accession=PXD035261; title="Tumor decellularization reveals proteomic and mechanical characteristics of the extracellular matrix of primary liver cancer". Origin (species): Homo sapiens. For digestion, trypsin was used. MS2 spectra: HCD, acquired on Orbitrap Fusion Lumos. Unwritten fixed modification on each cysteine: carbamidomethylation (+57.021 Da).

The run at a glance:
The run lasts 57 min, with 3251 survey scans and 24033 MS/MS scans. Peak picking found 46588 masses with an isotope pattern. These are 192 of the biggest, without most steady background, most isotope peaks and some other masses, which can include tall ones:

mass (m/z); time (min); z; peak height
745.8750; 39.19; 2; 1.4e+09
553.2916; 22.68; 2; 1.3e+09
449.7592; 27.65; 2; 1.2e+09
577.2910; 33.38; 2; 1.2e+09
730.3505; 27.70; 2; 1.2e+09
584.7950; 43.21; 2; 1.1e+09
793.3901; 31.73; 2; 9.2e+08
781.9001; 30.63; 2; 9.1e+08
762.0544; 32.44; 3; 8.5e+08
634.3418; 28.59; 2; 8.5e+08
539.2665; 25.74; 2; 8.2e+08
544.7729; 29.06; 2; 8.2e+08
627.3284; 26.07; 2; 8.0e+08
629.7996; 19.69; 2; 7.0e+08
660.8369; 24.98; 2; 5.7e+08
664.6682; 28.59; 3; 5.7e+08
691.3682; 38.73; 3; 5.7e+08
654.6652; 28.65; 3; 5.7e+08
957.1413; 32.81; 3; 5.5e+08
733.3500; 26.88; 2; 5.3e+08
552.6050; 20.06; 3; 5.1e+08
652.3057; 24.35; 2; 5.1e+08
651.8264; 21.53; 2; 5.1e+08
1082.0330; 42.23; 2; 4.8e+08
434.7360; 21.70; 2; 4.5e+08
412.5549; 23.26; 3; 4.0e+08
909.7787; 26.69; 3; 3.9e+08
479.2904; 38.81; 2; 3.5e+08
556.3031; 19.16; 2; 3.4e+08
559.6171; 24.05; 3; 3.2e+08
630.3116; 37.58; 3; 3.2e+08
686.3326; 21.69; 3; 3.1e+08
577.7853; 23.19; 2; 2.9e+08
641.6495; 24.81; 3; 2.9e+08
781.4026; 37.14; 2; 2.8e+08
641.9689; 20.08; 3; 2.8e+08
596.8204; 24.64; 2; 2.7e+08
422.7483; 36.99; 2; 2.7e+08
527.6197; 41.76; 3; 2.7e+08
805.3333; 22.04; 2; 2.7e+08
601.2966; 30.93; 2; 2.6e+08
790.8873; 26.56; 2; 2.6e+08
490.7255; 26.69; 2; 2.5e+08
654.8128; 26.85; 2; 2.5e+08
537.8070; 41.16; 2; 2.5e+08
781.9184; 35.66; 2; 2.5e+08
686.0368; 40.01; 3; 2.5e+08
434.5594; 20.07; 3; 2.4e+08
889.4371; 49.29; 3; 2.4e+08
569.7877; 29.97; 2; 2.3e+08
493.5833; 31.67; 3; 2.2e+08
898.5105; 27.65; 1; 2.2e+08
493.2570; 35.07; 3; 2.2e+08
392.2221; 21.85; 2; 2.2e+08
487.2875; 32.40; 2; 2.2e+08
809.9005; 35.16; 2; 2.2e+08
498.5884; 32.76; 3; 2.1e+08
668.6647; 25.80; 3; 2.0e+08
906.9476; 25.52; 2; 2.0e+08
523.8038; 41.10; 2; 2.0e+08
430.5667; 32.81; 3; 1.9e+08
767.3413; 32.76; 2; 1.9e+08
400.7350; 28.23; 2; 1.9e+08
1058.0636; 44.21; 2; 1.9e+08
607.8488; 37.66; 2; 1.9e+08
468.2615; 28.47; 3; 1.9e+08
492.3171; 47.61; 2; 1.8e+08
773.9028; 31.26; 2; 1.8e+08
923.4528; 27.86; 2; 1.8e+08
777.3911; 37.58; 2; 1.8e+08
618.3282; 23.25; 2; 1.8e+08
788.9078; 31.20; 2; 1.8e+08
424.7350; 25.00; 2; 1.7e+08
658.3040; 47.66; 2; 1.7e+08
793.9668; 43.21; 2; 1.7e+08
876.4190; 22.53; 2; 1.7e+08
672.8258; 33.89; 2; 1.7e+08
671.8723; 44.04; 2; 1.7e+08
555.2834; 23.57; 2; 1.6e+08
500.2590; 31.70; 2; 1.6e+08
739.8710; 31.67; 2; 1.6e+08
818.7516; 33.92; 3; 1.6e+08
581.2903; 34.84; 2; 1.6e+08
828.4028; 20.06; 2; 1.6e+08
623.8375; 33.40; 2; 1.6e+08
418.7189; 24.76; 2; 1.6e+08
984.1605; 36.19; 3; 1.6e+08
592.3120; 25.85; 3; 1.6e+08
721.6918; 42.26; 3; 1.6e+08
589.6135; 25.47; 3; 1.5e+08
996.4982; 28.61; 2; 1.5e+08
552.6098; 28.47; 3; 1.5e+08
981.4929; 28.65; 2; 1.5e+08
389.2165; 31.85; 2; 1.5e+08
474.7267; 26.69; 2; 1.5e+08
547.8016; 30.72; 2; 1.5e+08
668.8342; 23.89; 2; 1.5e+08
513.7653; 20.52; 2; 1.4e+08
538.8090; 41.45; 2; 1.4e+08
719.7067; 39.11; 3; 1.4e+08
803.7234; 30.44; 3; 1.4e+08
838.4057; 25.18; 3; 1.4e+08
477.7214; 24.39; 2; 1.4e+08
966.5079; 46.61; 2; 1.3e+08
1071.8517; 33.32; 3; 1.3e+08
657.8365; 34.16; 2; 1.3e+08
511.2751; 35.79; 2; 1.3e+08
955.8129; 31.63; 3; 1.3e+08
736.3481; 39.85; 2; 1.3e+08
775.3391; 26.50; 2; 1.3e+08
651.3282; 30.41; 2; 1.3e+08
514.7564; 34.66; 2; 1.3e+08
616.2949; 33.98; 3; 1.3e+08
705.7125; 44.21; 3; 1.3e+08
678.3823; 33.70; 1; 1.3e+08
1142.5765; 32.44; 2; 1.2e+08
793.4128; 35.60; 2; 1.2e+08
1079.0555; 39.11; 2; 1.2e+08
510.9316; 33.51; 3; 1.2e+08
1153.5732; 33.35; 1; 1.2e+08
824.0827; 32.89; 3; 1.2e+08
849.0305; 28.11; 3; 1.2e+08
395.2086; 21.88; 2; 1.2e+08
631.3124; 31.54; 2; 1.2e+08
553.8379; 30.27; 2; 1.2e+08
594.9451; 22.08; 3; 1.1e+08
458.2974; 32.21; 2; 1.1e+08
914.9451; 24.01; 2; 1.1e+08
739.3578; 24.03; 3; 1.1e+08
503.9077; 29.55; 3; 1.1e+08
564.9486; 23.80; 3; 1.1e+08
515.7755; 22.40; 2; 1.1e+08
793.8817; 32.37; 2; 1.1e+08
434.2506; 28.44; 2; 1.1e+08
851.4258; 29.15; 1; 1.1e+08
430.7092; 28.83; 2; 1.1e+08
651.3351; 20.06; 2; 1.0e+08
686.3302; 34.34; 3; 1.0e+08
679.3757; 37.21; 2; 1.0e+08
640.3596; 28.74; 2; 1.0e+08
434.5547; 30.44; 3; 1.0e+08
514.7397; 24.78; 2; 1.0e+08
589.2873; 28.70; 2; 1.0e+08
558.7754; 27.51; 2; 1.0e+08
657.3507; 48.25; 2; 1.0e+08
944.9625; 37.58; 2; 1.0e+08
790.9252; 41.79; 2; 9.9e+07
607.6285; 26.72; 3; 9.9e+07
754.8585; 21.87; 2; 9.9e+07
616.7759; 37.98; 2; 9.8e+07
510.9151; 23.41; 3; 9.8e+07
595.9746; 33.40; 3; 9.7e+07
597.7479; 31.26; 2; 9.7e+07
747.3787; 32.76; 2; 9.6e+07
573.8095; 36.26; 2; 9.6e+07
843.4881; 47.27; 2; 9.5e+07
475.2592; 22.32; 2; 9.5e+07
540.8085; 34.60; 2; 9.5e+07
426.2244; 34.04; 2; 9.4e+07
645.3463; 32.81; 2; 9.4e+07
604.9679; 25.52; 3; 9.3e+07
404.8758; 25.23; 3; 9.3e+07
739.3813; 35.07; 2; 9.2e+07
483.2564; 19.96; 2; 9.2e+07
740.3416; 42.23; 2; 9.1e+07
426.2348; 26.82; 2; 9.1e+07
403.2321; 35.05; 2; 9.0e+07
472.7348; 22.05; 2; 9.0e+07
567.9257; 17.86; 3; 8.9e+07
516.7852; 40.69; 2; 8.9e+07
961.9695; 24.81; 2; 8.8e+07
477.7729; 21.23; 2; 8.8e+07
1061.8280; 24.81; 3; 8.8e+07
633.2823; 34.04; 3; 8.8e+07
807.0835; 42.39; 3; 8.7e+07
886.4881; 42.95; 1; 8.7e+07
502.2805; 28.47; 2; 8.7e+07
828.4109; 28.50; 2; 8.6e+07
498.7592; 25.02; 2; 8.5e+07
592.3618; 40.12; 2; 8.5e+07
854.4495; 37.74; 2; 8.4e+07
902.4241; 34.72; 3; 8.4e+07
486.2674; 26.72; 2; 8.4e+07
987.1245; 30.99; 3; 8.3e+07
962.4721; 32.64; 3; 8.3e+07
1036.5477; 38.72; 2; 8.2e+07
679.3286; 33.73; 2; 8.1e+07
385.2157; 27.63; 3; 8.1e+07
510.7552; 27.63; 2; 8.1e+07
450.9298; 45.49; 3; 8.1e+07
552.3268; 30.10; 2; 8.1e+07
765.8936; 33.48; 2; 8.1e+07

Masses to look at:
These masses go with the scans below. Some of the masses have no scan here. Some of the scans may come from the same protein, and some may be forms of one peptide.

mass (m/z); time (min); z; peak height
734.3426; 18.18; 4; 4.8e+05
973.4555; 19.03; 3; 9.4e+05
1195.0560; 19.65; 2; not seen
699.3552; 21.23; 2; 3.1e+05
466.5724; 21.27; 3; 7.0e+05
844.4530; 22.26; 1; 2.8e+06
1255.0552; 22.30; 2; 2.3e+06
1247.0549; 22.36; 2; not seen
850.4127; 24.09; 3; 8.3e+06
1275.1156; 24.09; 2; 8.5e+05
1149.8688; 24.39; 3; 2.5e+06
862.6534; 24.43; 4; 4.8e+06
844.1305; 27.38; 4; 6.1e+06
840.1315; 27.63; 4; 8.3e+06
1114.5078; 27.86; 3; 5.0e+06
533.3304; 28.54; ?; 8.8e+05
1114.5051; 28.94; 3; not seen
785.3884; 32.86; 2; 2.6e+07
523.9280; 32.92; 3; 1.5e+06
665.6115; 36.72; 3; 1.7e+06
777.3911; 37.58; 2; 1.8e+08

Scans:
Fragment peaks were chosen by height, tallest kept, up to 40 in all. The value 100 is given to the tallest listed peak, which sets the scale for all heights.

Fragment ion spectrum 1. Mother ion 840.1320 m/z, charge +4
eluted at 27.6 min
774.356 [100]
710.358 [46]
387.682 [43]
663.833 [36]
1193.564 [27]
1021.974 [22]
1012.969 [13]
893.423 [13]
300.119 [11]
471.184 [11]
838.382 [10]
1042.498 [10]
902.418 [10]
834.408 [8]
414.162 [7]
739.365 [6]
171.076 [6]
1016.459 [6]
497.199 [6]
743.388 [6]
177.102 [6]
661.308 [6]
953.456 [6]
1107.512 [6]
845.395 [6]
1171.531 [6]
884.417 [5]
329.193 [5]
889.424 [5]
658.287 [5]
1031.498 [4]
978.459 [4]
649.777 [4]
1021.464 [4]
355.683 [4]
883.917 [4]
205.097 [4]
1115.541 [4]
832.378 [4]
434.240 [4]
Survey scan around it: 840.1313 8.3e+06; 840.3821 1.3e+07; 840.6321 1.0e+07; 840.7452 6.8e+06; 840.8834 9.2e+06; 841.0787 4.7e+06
Ion assignments: nothing assigned
Top candidate: not identified

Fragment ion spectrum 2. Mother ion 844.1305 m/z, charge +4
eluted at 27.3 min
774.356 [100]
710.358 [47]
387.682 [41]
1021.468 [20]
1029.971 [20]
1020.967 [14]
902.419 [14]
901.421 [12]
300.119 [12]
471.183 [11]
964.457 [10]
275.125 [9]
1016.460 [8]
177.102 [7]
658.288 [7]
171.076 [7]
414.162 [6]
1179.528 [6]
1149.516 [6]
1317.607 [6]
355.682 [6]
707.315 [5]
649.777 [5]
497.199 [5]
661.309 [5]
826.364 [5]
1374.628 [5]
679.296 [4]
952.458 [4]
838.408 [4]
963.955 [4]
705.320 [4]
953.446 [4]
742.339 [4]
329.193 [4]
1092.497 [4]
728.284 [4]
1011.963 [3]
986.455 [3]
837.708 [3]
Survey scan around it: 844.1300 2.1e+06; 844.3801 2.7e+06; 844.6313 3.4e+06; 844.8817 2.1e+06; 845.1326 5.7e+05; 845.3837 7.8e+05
Ion assignments: nothing assigned
Top candidate: no peptide assigned

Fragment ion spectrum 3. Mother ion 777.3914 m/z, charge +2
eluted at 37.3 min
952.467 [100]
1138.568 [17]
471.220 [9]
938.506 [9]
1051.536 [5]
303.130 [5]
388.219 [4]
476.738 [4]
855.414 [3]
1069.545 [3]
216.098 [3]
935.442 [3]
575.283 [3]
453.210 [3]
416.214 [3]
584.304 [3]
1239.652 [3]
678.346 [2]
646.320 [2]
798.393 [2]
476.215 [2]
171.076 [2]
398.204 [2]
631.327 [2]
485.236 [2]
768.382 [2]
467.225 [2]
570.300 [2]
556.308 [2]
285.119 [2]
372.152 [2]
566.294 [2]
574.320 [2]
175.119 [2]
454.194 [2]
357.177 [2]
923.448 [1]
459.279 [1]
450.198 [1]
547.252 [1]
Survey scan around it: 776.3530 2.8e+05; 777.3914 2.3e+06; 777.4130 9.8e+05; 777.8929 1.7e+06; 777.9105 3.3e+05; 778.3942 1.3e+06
Ion assignments:
ion	m/z
y1	175.119
y6	570.300
y8	798.393
y9	855.414
y10	952.467
y10++	476.738
y11	1051.536
b4	303.130
b5	416.214
y10-NH3	935.442
b2-H2O	171.076
b4-H2O	285.119
b5-H2O	398.204
b6-H2O	485.236
b7-H2O	584.304
a5	388.219
p-H2O++	768.382
TGG internal	216.098
Top candidate: STGGISVPGPMGPSGPR, firm, 99%

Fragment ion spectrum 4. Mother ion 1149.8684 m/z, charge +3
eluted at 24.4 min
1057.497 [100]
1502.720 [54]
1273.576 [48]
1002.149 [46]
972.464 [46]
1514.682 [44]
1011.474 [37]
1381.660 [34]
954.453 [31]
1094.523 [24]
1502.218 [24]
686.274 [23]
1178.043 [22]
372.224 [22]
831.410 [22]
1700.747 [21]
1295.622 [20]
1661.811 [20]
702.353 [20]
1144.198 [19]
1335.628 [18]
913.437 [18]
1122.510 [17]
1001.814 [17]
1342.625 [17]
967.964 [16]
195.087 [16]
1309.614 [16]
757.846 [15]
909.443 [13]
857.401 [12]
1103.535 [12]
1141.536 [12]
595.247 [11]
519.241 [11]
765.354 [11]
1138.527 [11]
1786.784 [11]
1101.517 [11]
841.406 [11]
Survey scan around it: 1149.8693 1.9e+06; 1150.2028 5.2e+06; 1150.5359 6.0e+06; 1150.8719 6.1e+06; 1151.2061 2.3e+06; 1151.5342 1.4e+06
Ion assignments:
ion	m/z
y5	519.241
y9	857.401
y10	954.453
y11	1011.474
y14	1295.622
y18	1661.811
y18++	831.410
y30++	1381.660
y33++	1502.218
b8	686.274
b20	1786.784
y12-NH3	1122.510
y24-NH3++	1094.523
p-NH3+++	1144.198
y33++ isotope	1502.720
Top candidate: GNSGEP[Oxidation]GAP[Oxidation]GSKGDTGAKGEP[Oxidation]GPVGVQGPP[Oxidation]GPAGEEGK, speculative, 30%; alternatively something else, fair, 70%

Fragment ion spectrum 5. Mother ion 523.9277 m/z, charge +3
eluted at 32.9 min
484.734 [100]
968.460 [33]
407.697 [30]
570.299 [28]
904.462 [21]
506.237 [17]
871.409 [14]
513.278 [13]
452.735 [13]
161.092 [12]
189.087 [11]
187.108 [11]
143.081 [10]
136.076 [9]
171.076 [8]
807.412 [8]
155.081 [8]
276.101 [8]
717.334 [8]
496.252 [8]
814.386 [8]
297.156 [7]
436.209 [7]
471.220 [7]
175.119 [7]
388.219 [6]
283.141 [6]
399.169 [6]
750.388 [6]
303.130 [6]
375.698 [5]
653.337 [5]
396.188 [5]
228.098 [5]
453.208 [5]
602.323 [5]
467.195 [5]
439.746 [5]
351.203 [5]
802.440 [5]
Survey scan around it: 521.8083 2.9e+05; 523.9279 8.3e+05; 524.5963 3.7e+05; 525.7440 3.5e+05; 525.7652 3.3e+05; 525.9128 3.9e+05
Against scan 3, the neutral mass is about 15.99 Da heavier. Recurring here: that scan's b4, y1 and y6. Shifted by that mass, divided by the ion's charge: that scan's y8 to 814.386, y9 to 871.409, y10 to 968.460, y10++ to 484.734.
Ion assignments:
ion	m/z
y1	175.119
y5	513.278
y6	570.299
y7	717.334
y8	814.386
y8++	407.697
y9	871.409
y9++	436.209
y10	968.460
y10++	484.734
b2	189.087
b4	303.130
y5-NH3	496.252
y7-CH4SO	653.337
y8-CH4SO	750.388
y8-CH4SO++	375.698
y9-CH4SO	807.412
y10-CH4SO	904.462
y10-CH4SO++	452.735
b2-H2O	171.076
b3-H2O	228.098
a2	161.092
PG internal	155.081
SV internal	187.108
VPGP internal	351.203
PGPM[Oxidation] internal	399.169
Top candidate: STGGISVPGPM[Oxidation]GPSGPR, firm, 99%

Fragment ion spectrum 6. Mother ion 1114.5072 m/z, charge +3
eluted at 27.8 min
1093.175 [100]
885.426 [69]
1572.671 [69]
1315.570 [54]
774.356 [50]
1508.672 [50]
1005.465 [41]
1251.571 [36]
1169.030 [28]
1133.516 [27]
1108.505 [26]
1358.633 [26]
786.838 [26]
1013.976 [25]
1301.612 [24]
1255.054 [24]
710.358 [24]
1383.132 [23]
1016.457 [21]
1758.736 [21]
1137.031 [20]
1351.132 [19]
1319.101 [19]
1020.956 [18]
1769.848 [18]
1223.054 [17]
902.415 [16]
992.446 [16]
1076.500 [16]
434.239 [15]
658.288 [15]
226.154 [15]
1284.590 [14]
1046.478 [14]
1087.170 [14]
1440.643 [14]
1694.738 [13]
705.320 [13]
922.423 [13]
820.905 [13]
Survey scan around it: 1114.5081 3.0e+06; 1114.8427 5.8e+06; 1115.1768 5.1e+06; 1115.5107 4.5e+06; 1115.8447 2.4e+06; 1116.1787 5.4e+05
Ion assignments:
ion	m/z
y7	774.356
y9	902.415
y10	1016.457
y13	1315.570
y13++	658.288
y16	1572.671
y16++	786.838
y18	1758.736
y20++	992.446
y21++	1020.956
y25++	1169.030
y27++	1255.054
y28++	1319.101
y30++	1383.132
y31++	1440.643
y34+++	1046.478
b8	705.320
b11	1005.465
b12	1076.500
b13	1133.516
b15	1301.612
b16	1358.633
b19++	820.905
b20	1769.848
b20++	885.426
b23++	1013.976
b29++	1284.590
y7-CH4SO	710.358
y13-CH4SO	1251.571
y16-CH4SO	1508.672
y18-CH4SO	1694.738
y25-CH4SO++	1137.031
y27-CH4SO++	1223.054
y30-CH4SO++	1351.132
p-CH4SO+++	1093.175
p-H2O+++	1108.505
PK internal	226.154
Top candidate: GFSGLDGAKGDAGPAGPKGEP[Oxidation]GSP[Oxidation]GENGAP[Oxidation]GQM[Oxidation]GPR, speculative, 25%; alternatively GFSGLDGAKGDAGPAGPKGEP[Oxidation]GSP[Oxidation]GENGAP[Oxidation]GQMGP[Oxidation]R, speculative, 10%; alternatively something else, fair, 65%

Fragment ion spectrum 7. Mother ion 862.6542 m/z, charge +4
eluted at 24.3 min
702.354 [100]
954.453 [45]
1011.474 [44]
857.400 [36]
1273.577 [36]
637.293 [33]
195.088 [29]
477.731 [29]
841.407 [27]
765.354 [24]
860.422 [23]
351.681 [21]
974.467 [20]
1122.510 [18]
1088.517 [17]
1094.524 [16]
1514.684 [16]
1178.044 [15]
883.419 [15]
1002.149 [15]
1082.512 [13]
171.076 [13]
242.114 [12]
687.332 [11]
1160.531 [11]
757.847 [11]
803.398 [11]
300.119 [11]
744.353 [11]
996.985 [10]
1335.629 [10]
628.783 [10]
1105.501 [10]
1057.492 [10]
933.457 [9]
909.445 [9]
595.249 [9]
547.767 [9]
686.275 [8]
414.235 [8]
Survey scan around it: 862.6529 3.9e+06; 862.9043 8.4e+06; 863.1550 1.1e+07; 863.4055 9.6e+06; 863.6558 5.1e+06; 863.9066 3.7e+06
Ion assignments:
ion	m/z
y7	687.332
y8	744.353
y9	857.400
y10	954.453
y10++	477.731
y11	1011.474
b8	686.275
b25++	1105.501
y12-NH3	1122.510
y24-NH3++	1094.524
P[Oxidation]GA internal	242.114
GEP[Oxidation] internal	300.119
Top candidate: GNSGEP[Oxidation]GAP[Oxidation]GSKGDTGAKGEP[Oxidation]GPVGVQGPP[Oxidation]GPAGEEGK, speculative, 30%; alternatively something else, fair, 70%

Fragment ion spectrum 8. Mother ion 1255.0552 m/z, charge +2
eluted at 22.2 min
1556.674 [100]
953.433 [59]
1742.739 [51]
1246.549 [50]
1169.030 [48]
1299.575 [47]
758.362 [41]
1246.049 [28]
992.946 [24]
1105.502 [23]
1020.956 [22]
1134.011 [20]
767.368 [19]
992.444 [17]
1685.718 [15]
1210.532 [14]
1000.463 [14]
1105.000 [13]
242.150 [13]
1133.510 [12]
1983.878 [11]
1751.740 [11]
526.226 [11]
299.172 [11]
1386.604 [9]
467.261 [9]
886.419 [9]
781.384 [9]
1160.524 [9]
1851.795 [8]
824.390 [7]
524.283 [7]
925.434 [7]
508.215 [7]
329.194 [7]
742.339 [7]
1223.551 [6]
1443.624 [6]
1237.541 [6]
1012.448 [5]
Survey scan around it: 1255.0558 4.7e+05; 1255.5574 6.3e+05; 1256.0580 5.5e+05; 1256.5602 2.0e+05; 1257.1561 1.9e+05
Ion assignments:
ion	m/z
y3	329.194
y7	758.362
y9	886.419
y10	1000.463
y13	1299.575
y14	1386.604
y15	1443.624
y16	1556.674
y17	1685.718
y18	1742.739
y20	1983.878
y20++	992.444
y21++	1020.956
y23++	1105.000
y24++	1133.510
y25++	1169.030
b7	526.226
b9	767.368
b10	824.390
b11	953.433
b14	1210.532
b20	1751.740
y21-NH3++	1012.448
y25-NH3++	1160.524
b7-H2O	508.215
a11	925.434
p-H2O++	1246.049
p-NH3++	1246.549
P[Oxidation]K internal	242.150
GP[Oxidation]K internal	299.172
PAGP[Oxidation]K internal	467.261
PAGP[Oxidation]KG internal	524.283
y20++ isotope	992.946
y23++ isotope	1105.502
y24++ isotope	1134.011
Top candidate: GDAGPAGP[Oxidation]KGEP[Oxidation]GSP[Oxidation]GENGAP[Oxidation]GQMGPR, fair, 65%; alternatively GDAGPAGP[Oxidation]KGEP[Oxidation]GSP[Oxidation]GENGAPGQM[Oxidation]GPR, speculative, 10%; alternatively something else, speculative, 25%

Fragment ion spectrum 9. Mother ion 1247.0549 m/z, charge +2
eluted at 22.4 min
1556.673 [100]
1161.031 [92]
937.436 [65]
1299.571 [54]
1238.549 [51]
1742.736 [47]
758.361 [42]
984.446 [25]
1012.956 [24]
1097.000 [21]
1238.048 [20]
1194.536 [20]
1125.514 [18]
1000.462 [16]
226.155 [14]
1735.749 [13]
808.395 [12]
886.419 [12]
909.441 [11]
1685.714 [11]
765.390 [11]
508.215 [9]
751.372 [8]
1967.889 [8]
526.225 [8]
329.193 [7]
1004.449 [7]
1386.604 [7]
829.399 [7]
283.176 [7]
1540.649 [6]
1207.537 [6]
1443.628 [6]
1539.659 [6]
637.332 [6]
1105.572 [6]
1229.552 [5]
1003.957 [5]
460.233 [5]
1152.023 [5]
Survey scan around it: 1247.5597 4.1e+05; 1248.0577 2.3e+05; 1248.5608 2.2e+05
Ion assignments:
ion	m/z
y3	329.193
y4	460.233
y7	758.361
y8	829.399
y9	886.419
y10	1000.462
y13	1299.571
y14	1386.604
y15	1443.628
y16	1556.673
y17	1685.714
y18	1742.736
y20	1967.889
y20++	984.446
y21++	1012.956
y23++	1097.000
y24++	1125.514
y25++	1161.031
b7	526.225
b9	751.372
b10	808.395
b11	937.436
b14	1194.536
b20	1735.749
y16-NH3	1539.659
y21-H2O++	1003.957
y21-NH3++	1004.449
y25-H2O++	1152.023
b7-H2O	508.215
a11	909.441
p-H2O++	1238.048
p-NH3++	1238.549
PK internal	226.155
GPK internal	283.176
Top candidate: GDAGPAGPKGEP[Oxidation]GSP[Oxidation]GENGAP[Oxidation]GQMGPR, fair, 75%; alternatively something else, speculative, 25%

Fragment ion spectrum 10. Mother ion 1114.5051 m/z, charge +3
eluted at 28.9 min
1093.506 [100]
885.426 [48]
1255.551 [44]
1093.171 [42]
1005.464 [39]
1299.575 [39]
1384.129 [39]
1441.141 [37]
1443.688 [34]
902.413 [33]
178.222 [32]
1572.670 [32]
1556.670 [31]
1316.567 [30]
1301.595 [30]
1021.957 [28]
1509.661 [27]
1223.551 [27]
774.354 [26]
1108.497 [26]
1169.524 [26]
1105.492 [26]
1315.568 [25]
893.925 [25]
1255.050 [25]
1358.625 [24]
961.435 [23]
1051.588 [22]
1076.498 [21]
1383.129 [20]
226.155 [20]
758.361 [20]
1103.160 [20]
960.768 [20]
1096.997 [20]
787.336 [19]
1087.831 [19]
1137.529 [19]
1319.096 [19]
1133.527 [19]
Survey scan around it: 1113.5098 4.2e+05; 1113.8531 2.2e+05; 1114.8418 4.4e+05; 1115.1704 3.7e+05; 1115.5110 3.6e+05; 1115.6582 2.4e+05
Ion assignments:
ion	m/z
y7	774.354
y9	902.413
y13	1315.568
y16	1572.670
y27++	1255.050
y28++	1319.096
y30++	1383.129
b11	1005.464
b12	1076.498
b13	1133.527
b16	1358.625
b20++	885.426
p-CH4SO+++	1093.171
p-H2O+++	1108.497
p-CH4SO+++ isotope	1093.506
y27++ isotope	1255.551
y13 isotope	1316.567
Top candidate: GFSGLDGAKGDAGPAGPKGEP[Oxidation]GSP[Oxidation]GENGAP[Oxidation]GQM[Oxidation]GPR, speculative, 25%; alternatively GFSGLDGAKGDAGPAGPKGEP[Oxidation]GSP[Oxidation]GENGAP[Oxidation]GQMGP[Oxidation]R, speculative, 10%; alternatively something else, fair, 65%

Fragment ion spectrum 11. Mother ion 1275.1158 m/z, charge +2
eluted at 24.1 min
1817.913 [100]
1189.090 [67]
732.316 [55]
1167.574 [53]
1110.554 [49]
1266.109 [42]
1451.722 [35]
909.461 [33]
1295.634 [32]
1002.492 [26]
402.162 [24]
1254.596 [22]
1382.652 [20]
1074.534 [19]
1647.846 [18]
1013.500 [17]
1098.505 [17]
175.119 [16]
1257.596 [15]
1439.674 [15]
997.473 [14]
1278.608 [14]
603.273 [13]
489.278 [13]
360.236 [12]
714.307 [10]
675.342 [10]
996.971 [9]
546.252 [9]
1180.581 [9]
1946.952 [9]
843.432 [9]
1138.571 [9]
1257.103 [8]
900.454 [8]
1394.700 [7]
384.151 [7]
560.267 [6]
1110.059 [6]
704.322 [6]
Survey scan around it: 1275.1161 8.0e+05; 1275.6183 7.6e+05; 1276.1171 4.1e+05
Ion assignments: nothing assigned
Top candidate: no confident match

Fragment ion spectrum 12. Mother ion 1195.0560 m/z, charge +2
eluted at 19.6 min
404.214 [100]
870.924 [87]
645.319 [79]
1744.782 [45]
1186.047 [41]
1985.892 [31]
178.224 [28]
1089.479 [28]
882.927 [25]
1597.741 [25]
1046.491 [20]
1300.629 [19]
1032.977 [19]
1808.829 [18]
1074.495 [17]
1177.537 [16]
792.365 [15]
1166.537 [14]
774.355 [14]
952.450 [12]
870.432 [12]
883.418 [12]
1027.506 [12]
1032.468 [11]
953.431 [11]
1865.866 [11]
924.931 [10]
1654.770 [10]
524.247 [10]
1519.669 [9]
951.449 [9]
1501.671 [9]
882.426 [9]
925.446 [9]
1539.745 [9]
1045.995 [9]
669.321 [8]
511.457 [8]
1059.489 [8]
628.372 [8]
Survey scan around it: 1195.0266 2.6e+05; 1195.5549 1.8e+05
Ion assignments:
ion	m/z
y4	404.214
y7	645.319
y8	774.355
y11	1032.468
y12	1089.479
y17	1597.741
y18	1654.770
y20	1808.829
y21	1865.866
y23++	1045.995
y24++	1074.495
y26++	1166.537
b6	524.247
b10	792.365
b13	1059.489
b15	1300.629
b20	1744.782
b23	1985.892
y21-NH3++	924.931
p-H2O++	1186.047
y23++ isotope	1046.491
Top candidate: GPSGPQGPGGPP[Oxidation]GP[Oxidation]KGNSGEP[Oxidation]GAP[Oxidation]GSK, tentative, 60%; alternatively GPSGPQGPGGP[Oxidation]P[Oxidation]GPKGNSGEP[Oxidation]GAP[Oxidation]GSK, speculative, 10%; alternatively something else, speculative, 30%

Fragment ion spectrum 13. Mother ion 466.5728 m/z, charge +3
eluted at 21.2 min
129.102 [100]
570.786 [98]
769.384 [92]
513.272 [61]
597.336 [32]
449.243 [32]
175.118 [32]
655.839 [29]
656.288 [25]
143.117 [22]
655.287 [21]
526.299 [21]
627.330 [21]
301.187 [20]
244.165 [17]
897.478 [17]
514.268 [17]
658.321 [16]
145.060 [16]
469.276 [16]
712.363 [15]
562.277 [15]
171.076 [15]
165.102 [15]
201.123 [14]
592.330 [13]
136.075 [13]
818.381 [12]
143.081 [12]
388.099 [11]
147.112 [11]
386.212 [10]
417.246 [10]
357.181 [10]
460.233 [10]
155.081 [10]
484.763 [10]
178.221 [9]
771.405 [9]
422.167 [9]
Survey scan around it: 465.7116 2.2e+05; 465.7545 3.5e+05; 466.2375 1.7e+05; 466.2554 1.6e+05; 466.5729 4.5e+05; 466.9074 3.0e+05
Ion assignments:
ion	m/z
y1	147.112
y2	244.165
y3	301.187
y5	469.276
y6	526.299
y7	597.336
y8	712.363
y9	769.384
y10	897.478
y10++	449.243
y11++	484.763
y12++	513.272
y13++	570.786
y14++	627.330
y15++	655.839
b2	145.060
y1-H2O	129.102
y13-NH3++	562.277
GP internal	155.081
Top candidate: SGLDGAKGDAGPAGPK, firm, 99%

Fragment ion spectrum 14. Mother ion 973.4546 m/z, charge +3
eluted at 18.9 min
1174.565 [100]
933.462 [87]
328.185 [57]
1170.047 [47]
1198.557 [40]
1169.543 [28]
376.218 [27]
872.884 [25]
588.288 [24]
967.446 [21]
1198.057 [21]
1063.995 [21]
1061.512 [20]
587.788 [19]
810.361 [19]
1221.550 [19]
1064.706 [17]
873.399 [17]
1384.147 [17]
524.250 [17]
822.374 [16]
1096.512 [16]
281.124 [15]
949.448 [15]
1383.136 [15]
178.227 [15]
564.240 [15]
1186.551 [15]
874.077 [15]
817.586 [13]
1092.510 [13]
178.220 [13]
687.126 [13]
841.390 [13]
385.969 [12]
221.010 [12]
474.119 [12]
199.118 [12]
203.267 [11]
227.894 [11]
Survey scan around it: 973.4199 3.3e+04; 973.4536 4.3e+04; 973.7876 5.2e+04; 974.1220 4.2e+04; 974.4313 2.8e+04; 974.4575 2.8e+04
Ion assignments:
ion	m/z
y4	376.218
y10	933.462
y12	1061.512
y13	1174.565
y13++	587.788
y23++	1063.995
y24++	1092.510
y26++	1169.543
y27++	1198.057
b6	524.250
b20++	872.884
b4-H2O	281.124
b7-NH3	564.240
p-H2O+++	967.446
y13++ isotope	588.288
y26++ isotope	1170.047
y27++ isotope	1198.557
Top candidate: GPSGPQGPGGP[Oxidation]P[Oxidation]GPKGNSGEP[Oxidation]GAP[Oxidation]GSKGDTGAK, speculative, 15%; alternatively GPSGPQGPGGPP[Oxidation]GP[Oxidation]KGNSGEP[Oxidation]GAP[Oxidation]GSKGDTGAK, speculative, 15%; alternatively something else, fair, 70%

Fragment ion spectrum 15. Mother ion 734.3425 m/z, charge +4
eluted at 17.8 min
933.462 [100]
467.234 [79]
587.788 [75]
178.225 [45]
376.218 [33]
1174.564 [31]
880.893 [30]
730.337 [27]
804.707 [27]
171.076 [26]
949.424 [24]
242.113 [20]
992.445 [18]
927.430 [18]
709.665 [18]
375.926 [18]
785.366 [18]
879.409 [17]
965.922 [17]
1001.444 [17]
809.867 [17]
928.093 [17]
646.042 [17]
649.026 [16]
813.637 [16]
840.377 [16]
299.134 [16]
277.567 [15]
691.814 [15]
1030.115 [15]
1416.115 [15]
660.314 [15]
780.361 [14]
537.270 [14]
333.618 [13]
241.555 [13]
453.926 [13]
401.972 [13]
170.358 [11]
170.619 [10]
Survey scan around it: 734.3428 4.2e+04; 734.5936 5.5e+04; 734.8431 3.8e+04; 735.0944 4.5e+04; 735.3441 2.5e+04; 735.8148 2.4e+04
Ion assignments:
ion	m/z
y4	376.218
y10	933.462
y10++	467.234
y13	1174.564
y13++	587.788
y18++	809.867
y29+++	879.409
y31+++	927.430
b3	242.113
b4	299.134
b20++	880.893
b22++	965.922
b23++	1001.444
b23-H2O++	992.445
GP[Oxidation] internal	171.076
Top candidate: GPSGP[Oxidation]QGP[Oxidation]GGPP[Oxidation]GPKGNSGEP[Oxidation]GAP[Oxidation]GSKGDTGAK, speculative, 10%; alternatively GPSGPQGP[Oxidation]GGPP[Oxidation]GP[Oxidation]KGNSGEP[Oxidation]GAP[Oxidation]GSKGDTGAK, speculative, 10%; alternatively GPSGPQGP[Oxidation]GGP[Oxidation]P[Oxidation]GPKGNSGEP[Oxidation]GAP[Oxidation]GSKGDTGAK, speculative, 10%; alternatively GP[Oxidation]SGPQGP[Oxidation]GGPP[Oxidation]GPKGNSGEP[Oxidation]GAP[Oxidation]GSKGDTGAK, speculative, 5%; alternatively something else, fair, 65%

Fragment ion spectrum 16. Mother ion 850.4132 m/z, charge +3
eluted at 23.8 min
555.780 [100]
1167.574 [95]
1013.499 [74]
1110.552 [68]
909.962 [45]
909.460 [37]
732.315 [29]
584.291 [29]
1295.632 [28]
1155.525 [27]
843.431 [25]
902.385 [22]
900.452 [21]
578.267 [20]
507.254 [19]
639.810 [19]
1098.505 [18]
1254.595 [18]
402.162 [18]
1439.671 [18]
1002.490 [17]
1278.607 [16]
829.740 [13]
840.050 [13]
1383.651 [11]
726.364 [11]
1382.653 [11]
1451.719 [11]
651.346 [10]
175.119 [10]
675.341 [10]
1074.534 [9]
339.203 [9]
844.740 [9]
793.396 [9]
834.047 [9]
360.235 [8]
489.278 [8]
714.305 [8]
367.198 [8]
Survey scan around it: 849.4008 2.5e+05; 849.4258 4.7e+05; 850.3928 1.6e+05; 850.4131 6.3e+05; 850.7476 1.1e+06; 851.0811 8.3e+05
Ion assignments: nothing assigned
Top candidate: not identified

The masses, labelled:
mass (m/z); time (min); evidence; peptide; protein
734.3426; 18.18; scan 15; GPSGP[Oxidation]QGP[Oxidation]GGPP[Oxidation]GPKGNSGEP[Oxidation]GAP[Oxidation]GSKGDTGAK (only a guess); COL1A1, if the peptide is right
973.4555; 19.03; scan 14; GPSGPQGPGGP[Oxidation]P[Oxidation]GPKGNSGEP[Oxidation]GAP[Oxidation]GSKGDTGAK (only a guess); COL1A1, if the peptide is right
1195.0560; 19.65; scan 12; GPSGPQGPGGPP[Oxidation]GP[Oxidation]KGNSGEP[Oxidation]GAP[Oxidation]GSK (uncertain); COL1A1, if the peptide is right
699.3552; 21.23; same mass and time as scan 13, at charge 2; SGLDGAKGDAGPAGPK; COL1A1
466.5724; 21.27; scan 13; SGLDGAKGDAGPAGPK; COL1A1
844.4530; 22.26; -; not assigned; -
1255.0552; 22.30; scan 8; GDAGPAGP[Oxidation]KGEP[Oxidation]GSP[Oxidation]GENGAP[Oxidation]GQMGPR (uncertain); COL1A1, if the peptide is right
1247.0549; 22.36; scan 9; GDAGPAGPKGEP[Oxidation]GSP[Oxidation]GENGAP[Oxidation]GQMGPR (uncertain); COL1A1, if the peptide is right
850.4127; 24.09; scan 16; not assigned; -
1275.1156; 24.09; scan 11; not assigned; -
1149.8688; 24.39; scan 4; GNSGEP[Oxidation]GAP[Oxidation]GSKGDTGAKGEP[Oxidation]GPVGVQGPP[Oxidation]GPAGEEGK (only a guess); COL1A1, if the peptide is right
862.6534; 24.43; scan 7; GNSGEP[Oxidation]GAP[Oxidation]GSKGDTGAKGEP[Oxidation]GPVGVQGPP[Oxidation]GPAGEEGK (only a guess); COL1A1, if the peptide is right
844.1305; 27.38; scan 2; not assigned; -
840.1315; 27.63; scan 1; not assigned; -
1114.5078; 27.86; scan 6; GFSGLDGAKGDAGPAGPKGEP[Oxidation]GSP[Oxidation]GENGAP[Oxidation]GQM[Oxidation]GPR (only a guess); COL1A1, if the peptide is right
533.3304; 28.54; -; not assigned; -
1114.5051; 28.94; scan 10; GFSGLDGAKGDAGPAGPKGEP[Oxidation]GSP[Oxidation]GENGAP[Oxidation]GQM[Oxidation]GPR (only a guess); COL1A1, if the peptide is right
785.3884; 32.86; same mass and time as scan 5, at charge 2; STGGISVPGPM[Oxidation]GPSGPR; COL1A1
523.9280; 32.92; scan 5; STGGISVPGPM[Oxidation]GPSGPR; COL1A1
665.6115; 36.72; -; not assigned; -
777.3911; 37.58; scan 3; STGGISVPGPMGPSGPR; COL1A1

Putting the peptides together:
- Scans 3, 5 and 13: 2 peptides of Collagen alpha-1(I) chain (COL1A1, P02452). These scans cover residues 171-187 and 271-286 of its 1464 residues. Scans 4, 6, 7, 8, 9, 10, 12, 14 and 15 may belong here too.